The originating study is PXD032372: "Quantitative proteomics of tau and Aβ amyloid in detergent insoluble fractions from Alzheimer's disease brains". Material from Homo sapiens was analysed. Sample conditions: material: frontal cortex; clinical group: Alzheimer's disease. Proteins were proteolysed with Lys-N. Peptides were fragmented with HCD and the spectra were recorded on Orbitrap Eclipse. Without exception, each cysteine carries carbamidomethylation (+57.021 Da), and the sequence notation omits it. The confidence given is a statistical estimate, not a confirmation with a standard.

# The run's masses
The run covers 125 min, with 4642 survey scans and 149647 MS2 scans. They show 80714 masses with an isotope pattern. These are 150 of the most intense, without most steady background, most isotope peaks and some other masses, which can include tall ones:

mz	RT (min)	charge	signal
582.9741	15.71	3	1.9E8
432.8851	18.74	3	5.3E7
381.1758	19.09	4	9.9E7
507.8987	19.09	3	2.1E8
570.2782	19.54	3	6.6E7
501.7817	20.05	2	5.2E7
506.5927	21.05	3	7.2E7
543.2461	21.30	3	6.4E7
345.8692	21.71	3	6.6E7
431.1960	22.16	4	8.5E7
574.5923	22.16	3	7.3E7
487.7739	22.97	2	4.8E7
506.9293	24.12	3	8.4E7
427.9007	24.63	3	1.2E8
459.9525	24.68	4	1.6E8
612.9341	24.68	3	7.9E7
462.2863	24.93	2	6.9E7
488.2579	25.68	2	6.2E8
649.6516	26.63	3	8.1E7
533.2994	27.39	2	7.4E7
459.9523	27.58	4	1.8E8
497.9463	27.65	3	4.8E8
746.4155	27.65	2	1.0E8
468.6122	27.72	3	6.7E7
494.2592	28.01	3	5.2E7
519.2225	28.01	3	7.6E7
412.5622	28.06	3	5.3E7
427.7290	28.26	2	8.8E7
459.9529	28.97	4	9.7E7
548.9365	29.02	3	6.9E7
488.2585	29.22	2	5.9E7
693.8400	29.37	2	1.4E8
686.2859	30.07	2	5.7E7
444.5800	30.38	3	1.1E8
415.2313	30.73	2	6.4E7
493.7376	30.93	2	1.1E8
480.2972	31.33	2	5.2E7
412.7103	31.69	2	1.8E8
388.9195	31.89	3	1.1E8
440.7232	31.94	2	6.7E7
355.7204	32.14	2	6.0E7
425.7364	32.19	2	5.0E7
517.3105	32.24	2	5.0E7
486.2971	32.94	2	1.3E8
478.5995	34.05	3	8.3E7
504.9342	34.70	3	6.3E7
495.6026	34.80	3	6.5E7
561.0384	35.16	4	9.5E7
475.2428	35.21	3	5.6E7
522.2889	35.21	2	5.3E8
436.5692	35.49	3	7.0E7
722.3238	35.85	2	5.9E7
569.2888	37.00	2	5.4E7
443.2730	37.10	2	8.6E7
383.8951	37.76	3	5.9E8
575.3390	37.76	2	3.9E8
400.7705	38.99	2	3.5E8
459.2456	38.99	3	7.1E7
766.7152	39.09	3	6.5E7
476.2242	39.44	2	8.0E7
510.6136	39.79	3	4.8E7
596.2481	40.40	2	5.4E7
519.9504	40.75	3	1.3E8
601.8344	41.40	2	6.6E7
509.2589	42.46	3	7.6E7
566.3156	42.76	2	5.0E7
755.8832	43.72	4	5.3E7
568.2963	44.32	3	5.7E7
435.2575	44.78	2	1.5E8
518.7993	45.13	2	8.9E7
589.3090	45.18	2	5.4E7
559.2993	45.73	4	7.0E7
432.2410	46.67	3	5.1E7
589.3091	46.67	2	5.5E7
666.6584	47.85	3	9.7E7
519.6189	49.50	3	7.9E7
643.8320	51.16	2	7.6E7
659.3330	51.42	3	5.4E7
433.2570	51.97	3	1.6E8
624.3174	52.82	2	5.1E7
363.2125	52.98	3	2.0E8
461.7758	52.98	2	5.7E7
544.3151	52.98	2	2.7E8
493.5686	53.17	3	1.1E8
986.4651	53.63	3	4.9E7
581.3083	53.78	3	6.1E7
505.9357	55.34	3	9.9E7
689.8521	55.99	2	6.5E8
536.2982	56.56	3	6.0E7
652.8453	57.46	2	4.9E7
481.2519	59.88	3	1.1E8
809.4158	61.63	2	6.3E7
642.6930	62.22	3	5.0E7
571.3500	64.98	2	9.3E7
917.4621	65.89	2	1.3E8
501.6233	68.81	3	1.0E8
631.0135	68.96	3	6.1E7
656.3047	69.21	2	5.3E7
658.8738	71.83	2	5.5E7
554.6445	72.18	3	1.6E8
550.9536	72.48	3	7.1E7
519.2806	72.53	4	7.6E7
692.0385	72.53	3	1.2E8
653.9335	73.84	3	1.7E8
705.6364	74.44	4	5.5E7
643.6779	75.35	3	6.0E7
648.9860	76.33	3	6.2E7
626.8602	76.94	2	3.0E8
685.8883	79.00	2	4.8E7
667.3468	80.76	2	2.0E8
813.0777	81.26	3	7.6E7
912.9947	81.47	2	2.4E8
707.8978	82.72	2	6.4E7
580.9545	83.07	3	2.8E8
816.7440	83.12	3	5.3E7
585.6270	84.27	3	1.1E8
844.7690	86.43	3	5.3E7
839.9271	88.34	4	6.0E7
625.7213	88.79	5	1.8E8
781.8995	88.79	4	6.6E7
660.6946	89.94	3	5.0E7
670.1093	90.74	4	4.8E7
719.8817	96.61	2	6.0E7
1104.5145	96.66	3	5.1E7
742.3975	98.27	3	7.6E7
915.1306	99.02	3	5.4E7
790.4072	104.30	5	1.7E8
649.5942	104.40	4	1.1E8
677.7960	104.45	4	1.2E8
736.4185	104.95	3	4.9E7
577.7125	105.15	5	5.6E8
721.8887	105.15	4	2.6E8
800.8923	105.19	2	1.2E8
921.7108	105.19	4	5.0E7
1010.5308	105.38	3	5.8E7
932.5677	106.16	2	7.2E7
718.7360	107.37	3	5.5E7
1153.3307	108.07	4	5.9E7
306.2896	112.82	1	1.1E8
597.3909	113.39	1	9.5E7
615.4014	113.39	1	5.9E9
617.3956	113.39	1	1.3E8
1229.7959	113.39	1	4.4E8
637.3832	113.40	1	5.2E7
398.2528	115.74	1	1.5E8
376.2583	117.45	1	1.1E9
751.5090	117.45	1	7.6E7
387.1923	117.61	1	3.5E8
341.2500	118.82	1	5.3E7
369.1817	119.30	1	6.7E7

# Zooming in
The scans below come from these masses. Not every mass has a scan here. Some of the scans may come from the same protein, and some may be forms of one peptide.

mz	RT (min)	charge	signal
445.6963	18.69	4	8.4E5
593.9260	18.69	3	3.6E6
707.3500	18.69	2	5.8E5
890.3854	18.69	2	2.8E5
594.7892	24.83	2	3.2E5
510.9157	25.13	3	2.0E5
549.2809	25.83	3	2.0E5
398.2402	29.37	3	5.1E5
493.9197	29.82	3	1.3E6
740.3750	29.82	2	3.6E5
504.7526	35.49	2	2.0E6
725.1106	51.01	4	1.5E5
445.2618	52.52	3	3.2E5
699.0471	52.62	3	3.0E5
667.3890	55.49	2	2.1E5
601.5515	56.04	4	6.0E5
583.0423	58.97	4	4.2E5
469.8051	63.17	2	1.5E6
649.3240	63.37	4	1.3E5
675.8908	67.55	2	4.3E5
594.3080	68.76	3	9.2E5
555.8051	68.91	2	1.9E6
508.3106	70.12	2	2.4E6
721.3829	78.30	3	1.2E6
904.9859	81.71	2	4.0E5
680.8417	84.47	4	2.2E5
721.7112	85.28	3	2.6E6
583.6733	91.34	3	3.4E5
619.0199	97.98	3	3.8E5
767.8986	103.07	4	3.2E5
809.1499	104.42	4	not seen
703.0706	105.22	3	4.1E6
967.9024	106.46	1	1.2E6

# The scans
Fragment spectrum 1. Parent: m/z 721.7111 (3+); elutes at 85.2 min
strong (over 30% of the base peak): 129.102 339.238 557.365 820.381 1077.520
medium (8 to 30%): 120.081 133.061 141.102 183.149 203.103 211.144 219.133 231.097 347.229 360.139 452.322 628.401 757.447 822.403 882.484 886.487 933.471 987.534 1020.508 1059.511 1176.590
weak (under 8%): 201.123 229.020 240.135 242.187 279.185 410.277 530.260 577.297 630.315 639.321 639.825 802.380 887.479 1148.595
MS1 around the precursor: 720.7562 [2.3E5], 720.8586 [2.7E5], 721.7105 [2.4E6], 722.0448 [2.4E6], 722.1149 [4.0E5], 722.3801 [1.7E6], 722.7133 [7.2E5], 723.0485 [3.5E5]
First choice: KVFSN[Deamidated]GADLSGVTEEAPLKLS
P(correct): 95%
Source protein: Alpha-1-antitrypsin (SERPINA1, P01009)
Marked peaks:
120.081: Imm-F
201.123: y2-18
203.103: int TE-28
211.144: b2-17
219.133: y2
231.097: int TE
242.187: int LK
279.185: y5(2+)
339.238: int PLK
347.229: y3
360.139: int TEE
410.277: int APLK
452.322: int PLKL
530.260: b11-18(2+)
557.365: y5
577.297: b5
628.401: y6
630.315: b13-18(2+)
639.321: b13(2+)
639.825: b13(2+) 13C
757.447: y7
802.380: b8-18
820.381: b8
886.487: y8
933.471: b9
987.534: y9
1020.508: b10
1059.511: b11-18
1077.520: b11
1148.595: a12
1176.590: b12

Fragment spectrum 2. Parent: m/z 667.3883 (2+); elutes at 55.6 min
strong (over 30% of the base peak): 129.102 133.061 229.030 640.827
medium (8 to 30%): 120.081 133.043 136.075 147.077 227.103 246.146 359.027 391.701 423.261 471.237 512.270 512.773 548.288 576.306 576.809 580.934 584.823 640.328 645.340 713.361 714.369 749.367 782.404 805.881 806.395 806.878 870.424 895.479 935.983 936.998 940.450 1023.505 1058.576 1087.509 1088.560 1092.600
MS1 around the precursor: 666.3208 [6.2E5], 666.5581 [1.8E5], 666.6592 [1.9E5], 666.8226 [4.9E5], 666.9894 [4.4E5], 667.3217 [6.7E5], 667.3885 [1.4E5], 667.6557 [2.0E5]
First choice: KLVDKFLEDVK
P(correct): 60%
Source protein: Alpha-1-antitrypsin (SERPINA1, P01009), if the peptide is right
Marked peaks:
120.081: Imm-F
129.102: y1-18
1092.600: y9

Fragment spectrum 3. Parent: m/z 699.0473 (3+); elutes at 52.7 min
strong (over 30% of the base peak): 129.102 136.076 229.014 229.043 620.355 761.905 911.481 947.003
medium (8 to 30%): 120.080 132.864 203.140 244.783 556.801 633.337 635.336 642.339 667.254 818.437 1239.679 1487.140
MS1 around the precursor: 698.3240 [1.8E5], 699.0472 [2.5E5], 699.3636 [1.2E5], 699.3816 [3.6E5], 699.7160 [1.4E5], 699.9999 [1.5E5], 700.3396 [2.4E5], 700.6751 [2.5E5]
First choice: KAQPARPPPPAQPGEIGEAIA
P(correct): 90%
Source protein: Sorbin and SH3 domain-containing protein 2 (SORBS2, O94875)
Marked peaks:
203.140: y2
620.355: b12(2+)
761.905: b15(2+)
818.437: b16(2+)
911.481: b18(2+)
947.003: b19(2+)
1239.679: b12

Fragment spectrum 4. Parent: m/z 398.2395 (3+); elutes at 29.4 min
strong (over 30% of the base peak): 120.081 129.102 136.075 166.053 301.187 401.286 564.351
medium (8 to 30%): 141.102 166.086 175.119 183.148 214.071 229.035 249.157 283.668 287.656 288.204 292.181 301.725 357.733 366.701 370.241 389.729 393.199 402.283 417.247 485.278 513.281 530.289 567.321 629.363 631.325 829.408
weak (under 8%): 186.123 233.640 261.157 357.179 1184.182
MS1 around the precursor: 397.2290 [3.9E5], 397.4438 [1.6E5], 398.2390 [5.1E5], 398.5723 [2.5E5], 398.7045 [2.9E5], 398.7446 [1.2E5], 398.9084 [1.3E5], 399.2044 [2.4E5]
First choice: KKGDTVYILR
P(correct): 99%
Source protein: Sorbin and SH3 domain-containing protein 2 (SORBS2, O94875)
Marked peaks:
129.102: b2(2+)
136.075: Imm-Y
175.119: y1
186.123: int KG
288.204: y2
401.286: y3
530.289: b5
564.351: y4
629.363: b6

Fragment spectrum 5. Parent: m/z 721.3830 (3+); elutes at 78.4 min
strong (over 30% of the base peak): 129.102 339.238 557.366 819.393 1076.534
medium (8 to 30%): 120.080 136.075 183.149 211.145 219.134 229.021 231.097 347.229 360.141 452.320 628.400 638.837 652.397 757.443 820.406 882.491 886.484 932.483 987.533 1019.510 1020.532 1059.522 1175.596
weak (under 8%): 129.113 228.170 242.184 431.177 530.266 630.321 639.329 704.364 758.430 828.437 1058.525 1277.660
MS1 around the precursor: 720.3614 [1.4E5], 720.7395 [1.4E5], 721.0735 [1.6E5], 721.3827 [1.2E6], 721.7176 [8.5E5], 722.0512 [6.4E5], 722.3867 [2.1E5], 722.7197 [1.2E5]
Compared with scan 1, the neutral mass is about 0.98 Da lighter. The peaks in common include that scan's y2, y3, y5, y6, y7, y8 and y9. Moved by the same mass: scan 1's b8 to 819.393, b9 to 932.483, b10 to 1019.510, b11 to 1076.534, b12 to 1175.596.
First choice: KVFSNGADLSGVTEEAPLKLS
P(correct): 99%
Source protein: Alpha-1-antitrypsin (SERPINA1, P01009)
Marked peaks:
120.080: Imm-F
211.145: b2-17
219.134: y2
228.170: b2
231.097: int TE
242.184: int LK
339.238: int PLK
347.229: y3
360.141: int TEE
431.177: int TEEA
452.320: int PLKL
530.266: b11-17(2+)
557.366: y5
628.400: y6
630.321: b13-17(2+)
638.837: b13(2+)
704.364: b7
757.443: y7
819.393: b8
886.484: y8
932.483: b9
987.533: y9
1019.510: b10
1020.532: b20-17(2+)
1058.525: b11-18
1059.522: b11-17
1076.534: b11
1175.596: b12

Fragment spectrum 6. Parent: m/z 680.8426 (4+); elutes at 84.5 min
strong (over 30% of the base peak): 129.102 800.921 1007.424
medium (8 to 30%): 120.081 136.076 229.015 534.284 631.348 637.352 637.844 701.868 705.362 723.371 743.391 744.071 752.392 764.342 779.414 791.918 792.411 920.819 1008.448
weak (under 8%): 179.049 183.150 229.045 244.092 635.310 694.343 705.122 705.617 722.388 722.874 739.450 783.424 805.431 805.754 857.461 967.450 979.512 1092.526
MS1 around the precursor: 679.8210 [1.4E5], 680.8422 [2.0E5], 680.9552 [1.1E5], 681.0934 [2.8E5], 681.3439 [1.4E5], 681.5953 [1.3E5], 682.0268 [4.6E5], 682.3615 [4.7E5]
First choice: KEVDYEAGDIPTEWEAWIRRTR
P(correct): 90%
Source protein: NADH dehydrogenase [ubiquinone] 1 alpha subcomplex assembly factor 2 (NDUFAF2, Q8N183)
Marked peaks:
136.076: Imm-Y
244.092: int AGD
534.284: y12(3+)
635.310: b5
637.352: y9(2+)
701.868: y10(2+)
743.391: y11-18(2+)
752.392: y11(2+)
764.342: b6
791.918: y12-18(2+)
792.411: y12-17(2+)
800.921: y12(2+)
857.461: y13(2+)
1007.424: b9

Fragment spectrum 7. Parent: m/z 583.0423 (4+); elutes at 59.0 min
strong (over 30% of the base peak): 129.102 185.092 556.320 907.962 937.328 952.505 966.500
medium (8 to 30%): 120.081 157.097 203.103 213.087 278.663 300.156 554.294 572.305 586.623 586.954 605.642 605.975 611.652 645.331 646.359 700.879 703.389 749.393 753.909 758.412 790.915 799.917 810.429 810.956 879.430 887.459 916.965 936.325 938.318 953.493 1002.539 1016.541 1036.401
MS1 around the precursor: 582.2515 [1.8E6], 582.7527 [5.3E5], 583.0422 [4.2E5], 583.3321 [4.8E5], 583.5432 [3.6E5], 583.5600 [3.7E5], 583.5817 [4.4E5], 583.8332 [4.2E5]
First choice: KSAPTSPCDQEIKELENNIR
P(correct): 60%
Source protein: Protein kinase C epsilon type (PRKCE, Q02156), if the peptide is right
Marked peaks:
554.294: b6-18
572.305: b6
586.623: y14(3+)
586.954: y14(3+) 13C
645.331: y5
758.412: y6
879.430: y14(2+)
887.459: y7

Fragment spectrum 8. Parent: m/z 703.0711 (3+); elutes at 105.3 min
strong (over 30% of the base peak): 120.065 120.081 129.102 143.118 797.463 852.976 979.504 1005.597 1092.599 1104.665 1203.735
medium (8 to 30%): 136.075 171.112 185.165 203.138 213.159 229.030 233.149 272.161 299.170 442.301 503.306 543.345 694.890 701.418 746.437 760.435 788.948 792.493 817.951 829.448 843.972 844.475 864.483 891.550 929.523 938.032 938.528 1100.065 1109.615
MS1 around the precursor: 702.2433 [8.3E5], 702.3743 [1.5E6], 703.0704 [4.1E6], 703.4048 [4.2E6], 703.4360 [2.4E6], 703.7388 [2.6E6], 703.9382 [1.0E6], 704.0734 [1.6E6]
First choice: KLSITGTYDLKSVLGQLGIT
P(correct): 99%
Source protein: Alpha-1-antitrypsin (SERPINA1, P01009)
Marked peaks:
120.065: y1
136.075: Imm-Y
233.149: y2
272.161: y3-18
299.170: int LGQ
442.301: b4
543.345: b5
694.890: b13-18(2+)
701.418: b7
760.435: b14(2+)
788.948: b15(2+)
843.972: b16-18(2+)
844.475: b16-17(2+)
852.976: b16(2+)
864.483: b8
929.523: b18-17(2+)
938.032: b18(2+)
938.528: b18(2+) 13C
979.504: b9
1092.599: b10

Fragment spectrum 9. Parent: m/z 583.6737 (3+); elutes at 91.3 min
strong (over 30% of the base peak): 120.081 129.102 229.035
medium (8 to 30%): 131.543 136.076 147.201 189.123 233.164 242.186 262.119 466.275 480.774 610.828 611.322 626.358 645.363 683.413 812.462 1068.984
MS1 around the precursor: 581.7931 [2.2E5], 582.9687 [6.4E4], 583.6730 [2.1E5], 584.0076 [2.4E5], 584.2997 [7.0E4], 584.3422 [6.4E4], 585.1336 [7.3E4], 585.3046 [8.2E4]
First choice: KRLGLDEFNFIKVLG
P(correct): 90%
Source protein: Protein kinase C epsilon type (PRKCE, Q02156)
Marked peaks:
120.081: Imm-F
189.123: y2
610.828: b10(2+)
683.413: b6
812.462: b7

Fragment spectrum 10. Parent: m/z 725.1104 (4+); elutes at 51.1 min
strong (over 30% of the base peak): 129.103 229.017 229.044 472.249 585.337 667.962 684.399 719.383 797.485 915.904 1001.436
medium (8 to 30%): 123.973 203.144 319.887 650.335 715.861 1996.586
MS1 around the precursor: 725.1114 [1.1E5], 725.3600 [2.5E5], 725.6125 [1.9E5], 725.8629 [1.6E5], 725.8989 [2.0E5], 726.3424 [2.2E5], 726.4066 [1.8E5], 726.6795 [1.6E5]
First choice: KQNPSTREAEEETTNDNGVLVLEPAR
P(correct): 60%
Source protein: Cell surface glycoprotein MUC18 (MCAM, P43121), if the peptide is right
Marked peaks:
472.249: y4
585.337: y5
667.962: b18(3+)
684.399: y6
797.485: y7
915.904: b16(2+)
1001.436: b18(2+)

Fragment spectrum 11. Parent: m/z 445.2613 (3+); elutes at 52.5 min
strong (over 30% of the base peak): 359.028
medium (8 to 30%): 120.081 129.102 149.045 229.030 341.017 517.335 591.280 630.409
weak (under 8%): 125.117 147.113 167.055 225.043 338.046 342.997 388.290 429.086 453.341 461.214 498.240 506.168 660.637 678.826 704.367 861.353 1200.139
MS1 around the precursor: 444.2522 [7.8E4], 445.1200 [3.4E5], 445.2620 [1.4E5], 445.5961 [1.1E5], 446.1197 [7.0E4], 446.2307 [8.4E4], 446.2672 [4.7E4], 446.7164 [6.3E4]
First choice: KFDAELLEIKK
P(correct): 99%
Source protein: RWD domain-containing protein 1 (RWDD1, Q9H446)
Marked peaks:
120.081: Imm-F
129.102: y1-18
147.113: y1
388.290: y3
517.335: y4
591.280: b5
630.409: y5
704.367: b6

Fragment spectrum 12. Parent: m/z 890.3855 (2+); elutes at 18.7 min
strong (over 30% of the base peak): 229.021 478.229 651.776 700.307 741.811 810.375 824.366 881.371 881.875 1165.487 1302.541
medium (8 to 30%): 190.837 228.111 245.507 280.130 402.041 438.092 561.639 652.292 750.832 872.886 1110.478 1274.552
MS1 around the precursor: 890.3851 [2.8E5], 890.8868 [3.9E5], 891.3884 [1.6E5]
First choice: KTDTSHHDQDHPTFN
P(correct): 90%
Source protein: Alpha-1-antitrypsin (SERPINA1, P01009)
Marked peaks:
280.130: y2
478.229: y4
651.776: b11(2+)
652.292: b6-18
700.307: b12(2+)
741.811: b13-18(2+)
750.832: b13(2+)
824.366: b14(2+)
881.371: prec-18(2+)
881.875: prec-17(2+)
1110.478: y9
1165.487: b10
1274.552: a11
1302.541: b11

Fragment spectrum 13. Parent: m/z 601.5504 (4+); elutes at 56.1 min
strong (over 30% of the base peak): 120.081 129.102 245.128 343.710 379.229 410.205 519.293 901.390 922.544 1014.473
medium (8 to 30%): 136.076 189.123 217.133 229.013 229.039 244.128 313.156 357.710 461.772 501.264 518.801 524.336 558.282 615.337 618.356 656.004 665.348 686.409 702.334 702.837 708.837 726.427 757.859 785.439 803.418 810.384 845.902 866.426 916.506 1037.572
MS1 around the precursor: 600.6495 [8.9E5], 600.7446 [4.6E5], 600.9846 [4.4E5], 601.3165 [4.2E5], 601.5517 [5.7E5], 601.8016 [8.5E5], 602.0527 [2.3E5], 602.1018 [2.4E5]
First choice: KRLGCVASQN[Deamidated]GEDAIKQHPFF
P(correct): 95%
Source protein: Protein kinase C epsilon type (PRKCE, Q02156)
Marked peaks:
120.081: Imm-F
313.156: y2
357.710: b6(2+)
410.205: y3
558.282: b10(2+)
615.337: b5
702.334: y12(2+)
708.837: b13(2+)
757.859: y13-17(2+)
785.439: b7
803.418: y6
916.506: y7

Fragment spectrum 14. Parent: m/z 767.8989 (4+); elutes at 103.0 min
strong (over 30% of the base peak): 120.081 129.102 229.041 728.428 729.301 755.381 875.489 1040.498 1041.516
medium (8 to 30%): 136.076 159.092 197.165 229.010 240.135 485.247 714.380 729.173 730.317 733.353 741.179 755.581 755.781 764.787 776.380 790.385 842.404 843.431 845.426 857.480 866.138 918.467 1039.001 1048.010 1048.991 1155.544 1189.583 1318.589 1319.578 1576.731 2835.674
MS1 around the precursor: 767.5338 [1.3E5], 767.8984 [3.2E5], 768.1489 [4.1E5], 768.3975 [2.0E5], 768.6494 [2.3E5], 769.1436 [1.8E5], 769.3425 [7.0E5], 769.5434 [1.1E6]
First choice: KSALTVQFVTGTFIEKYDPTIEDFYR
P(correct): 90%
Source protein: Ras-related protein Rap-2a (RAP2A, P10114) (or a close relative)
Marked peaks:
120.081: Imm-F
136.076: Imm-Y
485.247: y3
728.428: b7
842.404: y6
857.480: b8-18
875.489: b8
1039.001: y17-18(2+)
1040.498: y8
1048.010: y17(2+)
1155.544: y9
1318.589: y10

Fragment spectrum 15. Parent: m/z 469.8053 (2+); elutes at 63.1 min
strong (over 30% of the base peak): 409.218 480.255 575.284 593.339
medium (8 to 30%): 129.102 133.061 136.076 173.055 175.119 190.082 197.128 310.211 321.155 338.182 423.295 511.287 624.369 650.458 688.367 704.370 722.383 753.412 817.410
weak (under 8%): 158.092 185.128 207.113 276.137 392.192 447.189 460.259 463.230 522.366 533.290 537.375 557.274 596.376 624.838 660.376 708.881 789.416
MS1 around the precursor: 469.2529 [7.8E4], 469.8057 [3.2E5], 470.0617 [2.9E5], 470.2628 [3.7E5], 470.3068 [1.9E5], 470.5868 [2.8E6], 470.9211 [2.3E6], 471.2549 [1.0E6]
First choice: KVPVILVGN
P(correct): 90%
Source protein: Ras-related protein Rap-2a (RAP2A, P10114)
Marked peaks:
133.061: y1
173.055: y2-17
190.082: y2
537.375: b5
650.458: b6
Probable second peptide in the scan: KM[Oxidation]ALDIEIAAYR (3+, m/z 470.59): y1 175.119, b2 276.137, y2 338.182, y3 409.218, b4 460.259, y4 480.255, b5 575.284, y5 593.339, b6 688.367, y6 722.383, b7 817.410

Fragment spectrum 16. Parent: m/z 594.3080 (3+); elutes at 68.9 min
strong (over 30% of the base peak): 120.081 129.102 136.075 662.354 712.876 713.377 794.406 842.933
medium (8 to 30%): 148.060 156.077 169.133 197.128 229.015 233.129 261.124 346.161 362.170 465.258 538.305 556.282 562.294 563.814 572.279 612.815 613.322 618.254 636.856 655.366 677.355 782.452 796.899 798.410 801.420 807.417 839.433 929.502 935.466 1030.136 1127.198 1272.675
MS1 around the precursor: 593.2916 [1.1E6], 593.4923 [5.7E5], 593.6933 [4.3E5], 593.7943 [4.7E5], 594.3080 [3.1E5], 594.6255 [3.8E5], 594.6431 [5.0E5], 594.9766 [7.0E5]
First choice: KESREVTVPVFYPTE
P(correct): 90%
Source protein: Cell surface glycoprotein MUC18 (MCAM, P43121)
Marked peaks:
120.081: Imm-F
136.075: Imm-Y
148.060: y1
346.161: y3
362.170: int YPT
465.258: b8(2+)
636.856: b11(2+)
929.502: b8
1272.675: b11

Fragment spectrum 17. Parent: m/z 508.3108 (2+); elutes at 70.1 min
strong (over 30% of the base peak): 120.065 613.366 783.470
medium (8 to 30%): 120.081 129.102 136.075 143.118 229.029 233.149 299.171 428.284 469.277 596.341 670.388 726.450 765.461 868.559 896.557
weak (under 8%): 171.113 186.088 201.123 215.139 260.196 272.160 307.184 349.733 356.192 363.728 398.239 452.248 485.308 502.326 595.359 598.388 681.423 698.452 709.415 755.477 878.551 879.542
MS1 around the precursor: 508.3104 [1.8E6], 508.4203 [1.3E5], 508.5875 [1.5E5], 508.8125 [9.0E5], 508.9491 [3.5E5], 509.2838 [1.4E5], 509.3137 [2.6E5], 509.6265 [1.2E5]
Against scan 8, the neutral mass is about 1091.58 Da lighter. Recurring here: that scan's y1 and y2. Moved by the same mass, divided by the ion's charge: that scan's b16(2+) to 307.184 (b6(2+) here).
First choice: KSVLGQLGIT
P(correct): 99%
Source protein: Alpha-1-antitrypsin (SERPINA1, P01009)
Marked peaks:
120.065: y1
143.118: int LG-28
171.113: int LG
186.088: int GQ
215.139: y2-18
233.149: y2
272.160: y3-18
299.171: int LGQ
307.184: b6(2+)
356.192: int GQLG
363.728: b7(2+)
398.239: int VLGQ
428.284: b4
485.308: b5
595.359: b6-18
596.341: b6-17
613.366: b6
698.452: a7
726.450: b7
755.477: a8
765.461: b8-18
783.470: b8
868.559: a9
878.551: b9-18
896.557: b9

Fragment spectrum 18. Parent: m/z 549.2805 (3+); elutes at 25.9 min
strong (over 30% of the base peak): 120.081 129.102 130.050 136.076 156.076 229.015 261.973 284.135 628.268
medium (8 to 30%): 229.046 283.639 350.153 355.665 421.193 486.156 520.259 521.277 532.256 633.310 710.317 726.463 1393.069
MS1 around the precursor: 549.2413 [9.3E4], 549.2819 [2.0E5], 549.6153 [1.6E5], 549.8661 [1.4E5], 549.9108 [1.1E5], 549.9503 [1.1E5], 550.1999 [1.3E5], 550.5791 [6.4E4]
First choice: KSRILQYESEQQH
P(correct): 90%
Source protein: Sorbin and SH3 domain-containing protein 2 (SORBS2, O94875)
Marked peaks:
136.076: Imm-Y
156.076: y1
284.135: y2
628.268: y5
726.463: b6

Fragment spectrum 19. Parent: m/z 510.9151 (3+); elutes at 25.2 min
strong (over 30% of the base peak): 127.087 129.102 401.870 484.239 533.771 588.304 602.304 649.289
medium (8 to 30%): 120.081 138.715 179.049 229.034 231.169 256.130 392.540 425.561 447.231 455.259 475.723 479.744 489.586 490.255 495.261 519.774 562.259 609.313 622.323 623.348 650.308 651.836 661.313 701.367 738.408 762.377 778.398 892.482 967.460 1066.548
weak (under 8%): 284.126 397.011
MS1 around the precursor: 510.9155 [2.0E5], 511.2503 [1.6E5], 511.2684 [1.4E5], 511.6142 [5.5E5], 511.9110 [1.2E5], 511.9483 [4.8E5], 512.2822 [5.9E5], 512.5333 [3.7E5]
First choice: KELNHM[Oxidation]LSDTGNR
P(correct): 90%
Source protein: Protein S100-A16 (S100A16, Q96FQ6)
Marked peaks:
447.231: y4
489.586: prec-64(3+)
562.259: y5
622.323: b5
649.289: y6
762.377: y7

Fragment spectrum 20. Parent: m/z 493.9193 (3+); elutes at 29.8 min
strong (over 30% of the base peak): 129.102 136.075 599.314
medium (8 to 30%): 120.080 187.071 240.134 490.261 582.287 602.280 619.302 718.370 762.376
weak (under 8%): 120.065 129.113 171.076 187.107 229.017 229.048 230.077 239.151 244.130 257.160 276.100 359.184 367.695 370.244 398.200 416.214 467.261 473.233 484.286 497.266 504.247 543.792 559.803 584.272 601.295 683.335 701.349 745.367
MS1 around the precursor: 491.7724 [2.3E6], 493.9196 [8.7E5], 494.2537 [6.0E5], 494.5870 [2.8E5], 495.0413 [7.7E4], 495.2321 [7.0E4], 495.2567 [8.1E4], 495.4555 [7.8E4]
First choice: KQINDYVEKGTQG
P(correct): 99%
Source protein: Alpha-1-antitrypsin (SERPINA1, P01009)
Marked peaks:
120.080: b2-18(2+)
136.075: Imm-Y
187.071: y2-17
230.077: int ND
239.151: b2-18
240.134: b2-17
257.160: b2
370.244: b3
416.214: int EKGT
467.261: b4-17
473.233: y5-17
484.286: b4
490.261: y5
582.287: b5-17
599.314: b5
601.295: y6-18
602.280: y6-17
619.302: y6
701.349: y7-17
718.370: y7
762.376: b6

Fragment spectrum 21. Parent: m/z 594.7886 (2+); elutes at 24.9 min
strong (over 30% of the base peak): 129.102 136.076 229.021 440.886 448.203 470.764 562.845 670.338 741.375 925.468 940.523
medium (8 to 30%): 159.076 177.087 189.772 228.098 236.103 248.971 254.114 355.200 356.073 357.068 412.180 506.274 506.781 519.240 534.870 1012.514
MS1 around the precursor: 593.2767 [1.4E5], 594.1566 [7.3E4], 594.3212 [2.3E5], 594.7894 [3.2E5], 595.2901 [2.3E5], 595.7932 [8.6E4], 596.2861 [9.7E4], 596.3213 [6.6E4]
First choice: KEEPSVAPSSTG
P(correct): 90%
Source protein: NADH dehydrogenase [ubiquinone] 1 alpha subcomplex assembly factor 2 (NDUFAF2, Q8N183)
Marked peaks:
159.076: y2-18
177.087: y2
355.200: int PSVA
448.203: y5
519.240: y6
670.338: b6
741.375: b7
925.468: b9

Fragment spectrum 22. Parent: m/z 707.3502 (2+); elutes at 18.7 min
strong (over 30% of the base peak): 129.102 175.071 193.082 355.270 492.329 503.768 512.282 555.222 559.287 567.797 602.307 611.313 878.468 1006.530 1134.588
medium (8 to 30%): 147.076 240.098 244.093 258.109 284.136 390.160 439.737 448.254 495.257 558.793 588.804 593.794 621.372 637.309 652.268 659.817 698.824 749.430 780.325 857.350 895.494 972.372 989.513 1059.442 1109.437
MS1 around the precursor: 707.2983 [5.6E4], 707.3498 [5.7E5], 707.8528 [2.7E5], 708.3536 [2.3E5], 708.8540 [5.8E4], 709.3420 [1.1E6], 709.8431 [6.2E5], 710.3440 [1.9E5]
First choice: KLIHEQEQQSSS
P(correct): 99%
Source protein: Protein S100-A16 (S100A16, Q96FQ6)
Marked peaks:
175.071: y2-18
193.082: y2
240.098: int EQ-18
258.109: int EQ
355.270: b3
390.160: y4-18
439.737: b7(2+)
492.329: b4
495.257: b8-17(2+)
503.768: b8(2+)
558.793: b9-18(2+)
559.287: b9-17(2+)
567.797: b9(2+)
602.307: b10-18(2+)
611.313: b10(2+)
621.372: b5
749.430: b6
878.468: b7
1006.530: b8
1134.588: b9

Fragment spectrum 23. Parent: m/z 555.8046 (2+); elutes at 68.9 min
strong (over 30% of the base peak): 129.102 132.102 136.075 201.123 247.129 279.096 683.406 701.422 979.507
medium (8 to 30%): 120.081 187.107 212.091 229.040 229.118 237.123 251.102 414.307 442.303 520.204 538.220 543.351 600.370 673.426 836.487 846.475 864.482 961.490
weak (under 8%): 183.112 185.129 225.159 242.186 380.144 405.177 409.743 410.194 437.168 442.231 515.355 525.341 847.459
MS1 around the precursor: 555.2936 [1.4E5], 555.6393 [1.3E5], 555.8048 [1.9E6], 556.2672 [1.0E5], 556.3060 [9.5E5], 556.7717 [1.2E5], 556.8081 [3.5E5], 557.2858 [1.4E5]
Against scan 8, this peptide measures about 996.60 Da lighter. Recurring here: that scan's b4, b5, b7, b8 and b9.
First choice: KLSITGTYDL
P(correct): 99%
Source protein: Alpha-1-antitrypsin (SERPINA1, P01009)
Marked peaks:
132.102: y1
136.075: Imm-Y
183.112: int LS-18
201.123: int LS
225.159: b2-17
229.118: y2-18
242.186: b2
247.129: y2
251.102: int YD-28
279.096: int YD
380.144: int TYD
410.194: y3
414.307: a4
437.168: int GTYD
442.303: b4
515.355: a5
525.341: b5-18
543.351: b5
600.370: b6
673.426: a7
683.406: b7-18
701.422: b7
836.487: a8
846.475: b8-18
847.459: b8-17
864.482: b8
961.490: b9-18
979.507: b9

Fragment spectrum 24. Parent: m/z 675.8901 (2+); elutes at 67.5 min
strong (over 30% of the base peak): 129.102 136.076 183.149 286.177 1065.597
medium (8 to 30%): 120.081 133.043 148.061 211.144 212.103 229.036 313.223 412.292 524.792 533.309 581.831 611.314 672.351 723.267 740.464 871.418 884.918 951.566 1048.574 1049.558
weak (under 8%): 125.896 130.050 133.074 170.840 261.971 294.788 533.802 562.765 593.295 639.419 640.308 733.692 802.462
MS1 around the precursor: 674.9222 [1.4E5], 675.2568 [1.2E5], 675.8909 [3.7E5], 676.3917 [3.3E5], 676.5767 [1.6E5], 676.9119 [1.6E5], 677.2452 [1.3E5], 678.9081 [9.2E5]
First choice: KALVLNTPNNPLG
P(correct): 99%
Source protein: Kynurenine--oxoglutarate transaminase 1 (KYAT1, Q16773)
Marked peaks:
286.177: y3
313.223: b3
412.292: b4
524.792: b10-17(2+)
533.309: b10(2+)
581.831: b11(2+)
611.314: y6
639.419: b6
740.464: b7
951.566: b9
1048.574: b10-17
1065.597: b10

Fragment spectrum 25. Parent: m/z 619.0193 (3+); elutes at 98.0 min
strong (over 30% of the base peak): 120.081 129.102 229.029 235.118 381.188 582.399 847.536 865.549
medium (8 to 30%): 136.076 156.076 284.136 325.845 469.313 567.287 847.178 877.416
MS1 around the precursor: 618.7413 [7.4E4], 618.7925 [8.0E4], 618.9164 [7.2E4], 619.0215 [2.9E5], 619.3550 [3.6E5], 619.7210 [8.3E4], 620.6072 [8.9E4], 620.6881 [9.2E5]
First choice: KGLVAIPVSIFYSVPHQ
P(correct): 90%
Source protein: Kynurenine--oxoglutarate transaminase 1 (KYAT1, Q16773)
Marked peaks:
120.081: Imm-F
136.076: Imm-Y
235.118: int PH
284.136: y2
381.188: y3
469.313: b5
567.287: y5
582.399: b6
847.536: b9-18
865.549: b9
877.416: y7

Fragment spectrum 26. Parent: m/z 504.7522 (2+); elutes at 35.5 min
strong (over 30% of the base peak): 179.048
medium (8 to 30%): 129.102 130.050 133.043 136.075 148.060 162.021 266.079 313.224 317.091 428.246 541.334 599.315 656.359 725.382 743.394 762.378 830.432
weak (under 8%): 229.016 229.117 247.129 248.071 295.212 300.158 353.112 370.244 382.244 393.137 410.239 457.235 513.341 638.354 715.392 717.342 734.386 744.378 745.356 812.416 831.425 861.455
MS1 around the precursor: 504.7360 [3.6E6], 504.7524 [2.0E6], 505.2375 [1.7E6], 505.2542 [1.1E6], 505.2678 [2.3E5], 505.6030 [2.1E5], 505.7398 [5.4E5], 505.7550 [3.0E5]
Compared with scan 20, the neutral mass is about 471.25 Da lighter. Shared peaks include that scan's b3, b5 and b6. Shifted by that mass: scan 20's y6 to 148.060 (y1 here), y7 to 247.129 (y2 here).
First choice: KQINDYVE
P(correct): 80%
Source protein: Alpha-1-antitrypsin (SERPINA1, P01009), if the peptide is right
Marked peaks:
130.050: y1-18
136.075: Imm-Y
148.060: y1
229.117: y2-18
247.129: y2
300.158: b5(2+)
370.244: b3
393.137: int NDY
599.315: b5
734.386: a6
744.378: b6-18
745.356: b6-17
762.378: b6
861.455: b7
Probable second peptide in the scan: KALDLDSSC (2+, m/z 504.74): y1 179.048, y2 266.079, b3 313.224, y3 353.112, b5 541.334, b6 656.359, b7 743.394

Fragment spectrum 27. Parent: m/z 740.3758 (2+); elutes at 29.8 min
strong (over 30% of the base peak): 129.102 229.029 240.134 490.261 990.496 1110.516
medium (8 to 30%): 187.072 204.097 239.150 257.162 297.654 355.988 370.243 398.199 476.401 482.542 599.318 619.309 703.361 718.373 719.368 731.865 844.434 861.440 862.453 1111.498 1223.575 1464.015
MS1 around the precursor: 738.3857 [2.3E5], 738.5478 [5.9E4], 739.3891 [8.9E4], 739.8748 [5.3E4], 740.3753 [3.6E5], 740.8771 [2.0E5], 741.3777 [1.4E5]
Same neutral mass as scan 20, in a different charge state and at about the same time. The peaks in common include that scan's b2, b3, b5, y5, y6 and y7.
First choice: KQINDYVEKGTQG
P(correct): 99%
Source protein: Alpha-1-antitrypsin (SERPINA1, P01009)
Marked peaks:
187.072: y2-17
204.097: y2
239.150: b2-18
240.134: b2-17
257.162: b2
370.243: b3
490.261: y5
599.318: b5
619.309: y6
718.373: y7
731.865: prec-17(2+)
844.434: b7-17
861.440: b7
990.496: b8
1110.516: y10
1223.575: y11

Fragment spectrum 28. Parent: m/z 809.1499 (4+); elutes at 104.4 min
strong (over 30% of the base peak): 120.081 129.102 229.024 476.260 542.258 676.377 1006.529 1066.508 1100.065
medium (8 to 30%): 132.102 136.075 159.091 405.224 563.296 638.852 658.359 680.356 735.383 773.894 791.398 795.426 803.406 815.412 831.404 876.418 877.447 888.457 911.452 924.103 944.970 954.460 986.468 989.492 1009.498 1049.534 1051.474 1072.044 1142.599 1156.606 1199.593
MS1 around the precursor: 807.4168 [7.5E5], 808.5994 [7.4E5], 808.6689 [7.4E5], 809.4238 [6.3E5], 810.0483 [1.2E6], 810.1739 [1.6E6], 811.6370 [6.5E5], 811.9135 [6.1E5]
First choice: KIFDEENILNELNDPLREEIVNFNCR
P(correct): 90%
Source protein: Potassium/sodium hyperpolarization-activated cyclic nucleotide-gated channel 1 (HCN1, O60741)
Marked peaks:
120.081: Imm-F
773.894: y12(2+)
831.404: y13(2+)
876.418: b7
944.970: y15(2+)
989.492: b8
1009.498: y16(2+)
1066.508: y17(2+)
1199.593: b10-17

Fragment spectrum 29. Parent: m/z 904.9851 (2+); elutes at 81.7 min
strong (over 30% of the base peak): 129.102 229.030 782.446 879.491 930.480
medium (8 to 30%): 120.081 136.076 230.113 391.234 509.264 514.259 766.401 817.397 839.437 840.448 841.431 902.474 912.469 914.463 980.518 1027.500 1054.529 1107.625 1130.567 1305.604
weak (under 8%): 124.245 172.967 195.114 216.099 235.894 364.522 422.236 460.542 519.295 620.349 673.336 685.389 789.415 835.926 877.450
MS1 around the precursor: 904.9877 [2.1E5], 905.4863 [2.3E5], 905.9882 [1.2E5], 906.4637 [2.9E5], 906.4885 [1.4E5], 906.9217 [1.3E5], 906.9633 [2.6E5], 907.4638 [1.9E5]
First choice: KETSEELLPPPVQTQI
P(correct): 90%
Source protein: NADH dehydrogenase [ubiquinone] 1 alpha subcomplex assembly factor 2 (NDUFAF2, Q8N183)
Marked peaks:
195.114: int PP
230.113: int QT
391.234: int PPPV
519.295: int PPPVQ
685.389: y6
766.401: b14-18(2+)
782.446: y7
817.397: b7
839.437: b15(2+)
879.491: y8
912.469: b8-18
930.480: b8

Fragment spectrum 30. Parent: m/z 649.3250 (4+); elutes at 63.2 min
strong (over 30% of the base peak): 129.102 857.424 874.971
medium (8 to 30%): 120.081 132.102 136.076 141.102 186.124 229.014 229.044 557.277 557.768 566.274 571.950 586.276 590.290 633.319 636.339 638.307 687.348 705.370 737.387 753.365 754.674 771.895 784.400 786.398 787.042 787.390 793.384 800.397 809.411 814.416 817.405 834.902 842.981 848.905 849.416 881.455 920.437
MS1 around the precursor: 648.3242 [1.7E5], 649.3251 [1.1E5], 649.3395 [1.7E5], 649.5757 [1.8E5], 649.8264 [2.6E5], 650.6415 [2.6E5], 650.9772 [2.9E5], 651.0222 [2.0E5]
First choice: KEGDRVEIRCLADGNPPPHFSIS
P(correct): 90%
Source protein: Cell surface glycoprotein MUC18 (MCAM, P43121)
Marked peaks:
120.081: Imm-F
566.274: int PPHFS
571.950: b15(3+)
590.290: y5
687.348: y6
705.370: b12-18(2+)
771.895: b13(2+)
784.400: y7
800.397: b14(2+)
814.416: b7
848.905: b15-17(2+)
857.424: b15(2+)
881.455: y8

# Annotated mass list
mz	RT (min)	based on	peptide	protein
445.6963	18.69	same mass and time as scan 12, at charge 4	KTDTSHHDQDHPTFN	SERPINA1
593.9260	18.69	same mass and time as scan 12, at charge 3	KTDTSHHDQDHPTFN	SERPINA1
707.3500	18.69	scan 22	KLIHEQEQQSSS	S100A16
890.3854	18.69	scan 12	KTDTSHHDQDHPTFN	SERPINA1
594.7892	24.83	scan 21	KEEPSVAPSSTG	NDUFAF2
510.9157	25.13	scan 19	KELNHM[Oxidation]LSDTGNR	S100A16
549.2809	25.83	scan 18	KSRILQYESEQQH	SORBS2
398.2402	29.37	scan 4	KKGDTVYILR	SORBS2
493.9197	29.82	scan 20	KQINDYVEKGTQG	SERPINA1
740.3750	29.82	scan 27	KQINDYVEKGTQG	SERPINA1
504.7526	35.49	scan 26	KQINDYVE (uncertain)	SERPINA1, if the peptide is right
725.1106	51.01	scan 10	KQNPSTREAEEETTNDNGVLVLEPAR (uncertain)	MCAM, if the peptide is right
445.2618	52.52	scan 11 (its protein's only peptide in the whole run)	KFDAELLEIKK	RWDD1 (rests on one peptide)
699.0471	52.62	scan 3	KAQPARPPPPAQPGEIGEAIA	SORBS2
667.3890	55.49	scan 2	KLVDKFLEDVK (uncertain)	SERPINA1, if the peptide is right
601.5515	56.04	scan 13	KRLGCVASQN[Deamidated]GEDAIKQHPFF	PRKCE
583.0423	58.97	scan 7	KSAPTSPCDQEIKELENNIR (uncertain)	PRKCE, if the peptide is right
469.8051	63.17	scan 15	KVPVILVGN	RAP2A
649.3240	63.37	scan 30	KEGDRVEIRCLADGNPPPHFSIS	MCAM
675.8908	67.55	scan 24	KALVLNTPNNPLG	KYAT1
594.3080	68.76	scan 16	KESREVTVPVFYPTE	MCAM
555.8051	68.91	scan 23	KLSITGTYDL	SERPINA1
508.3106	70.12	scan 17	KSVLGQLGIT	SERPINA1
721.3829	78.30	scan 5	KVFSNGADLSGVTEEAPLKLS	SERPINA1
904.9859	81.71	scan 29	KETSEELLPPPVQTQI	NDUFAF2
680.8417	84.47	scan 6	KEVDYEAGDIPTEWEAWIRRTR	NDUFAF2
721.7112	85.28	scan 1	KVFSN[Deamidated]GADLSGVTEEAPLKLS	SERPINA1
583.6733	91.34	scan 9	KRLGLDEFNFIKVLG	PRKCE
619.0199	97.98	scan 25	KGLVAIPVSIFYSVPHQ	KYAT1
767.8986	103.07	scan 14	KSALTVQFVTGTFIEKYDPTIEDFYR	RAP2A (or a close relative)
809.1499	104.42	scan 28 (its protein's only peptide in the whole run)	KIFDEENILNELNDPLREEIVNFNCR	HCN1 (rests on one peptide)
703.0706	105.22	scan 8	KLSITGTYDLKSVLGQLGIT	SERPINA1
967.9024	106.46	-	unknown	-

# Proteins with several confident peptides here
- Scans 1, 5, 8, 12, 17, 20, 23 and 27: 6 peptides of Alpha-1-antitrypsin (SERPINA1, P01009). These scans cover residues 34-48, 179-191 and 314-354 of its 418 residues. Scans 2 and 26 may belong here too.
- Scans 3, 4 and 18: 3 peptides of Sorbin and SH3 domain-containing protein 2 (SORBS2, O94875). These scans cover residues 474-486, 885-894 and 925-945 of its 1100 residues.
- Scans 6, 21 and 29: 3 peptides of NADH dehydrogenase [ubiquinone] 1 alpha subcomplex assembly factor 2 (NDUFAF2, Q8N183). These scans cover residues 58-79, 114-129 and 140-151 of its 169 residues.
- Scans 9 and 13: 2 peptides of Protein kinase C epsilon type (PRKCE, Q02156). These scans cover residues 401-415 and 648-668 of its 737 residues. Scan 7 may belong here too.
- Scans 14 and 15: 2 peptides of Ras-related protein Rap-2a (RAP2A, P10114). These scans cover residues 16-41 and 108-116 of its 183 residues. 1 of the peptides could also come from a close relative.
- Scans 16 and 30: 2 peptides of Cell surface glycoprotein MUC18 (MCAM, P43121). These scans cover residues 236-250 and 263-285 of its 646 residues. Scan 10 may belong here too.
- Scans 19 and 22: 2 peptides of Protein S100-A16 (S100A16, Q96FQ6). These scans cover residues 44-56 and 92-103 of its 103 residues.
- Scans 24 and 25: 2 peptides of Kynurenine--oxoglutarate transaminase 1 (KYAT1, Q16773). These scans cover residues 176-188 and 374-390 of its 422 residues.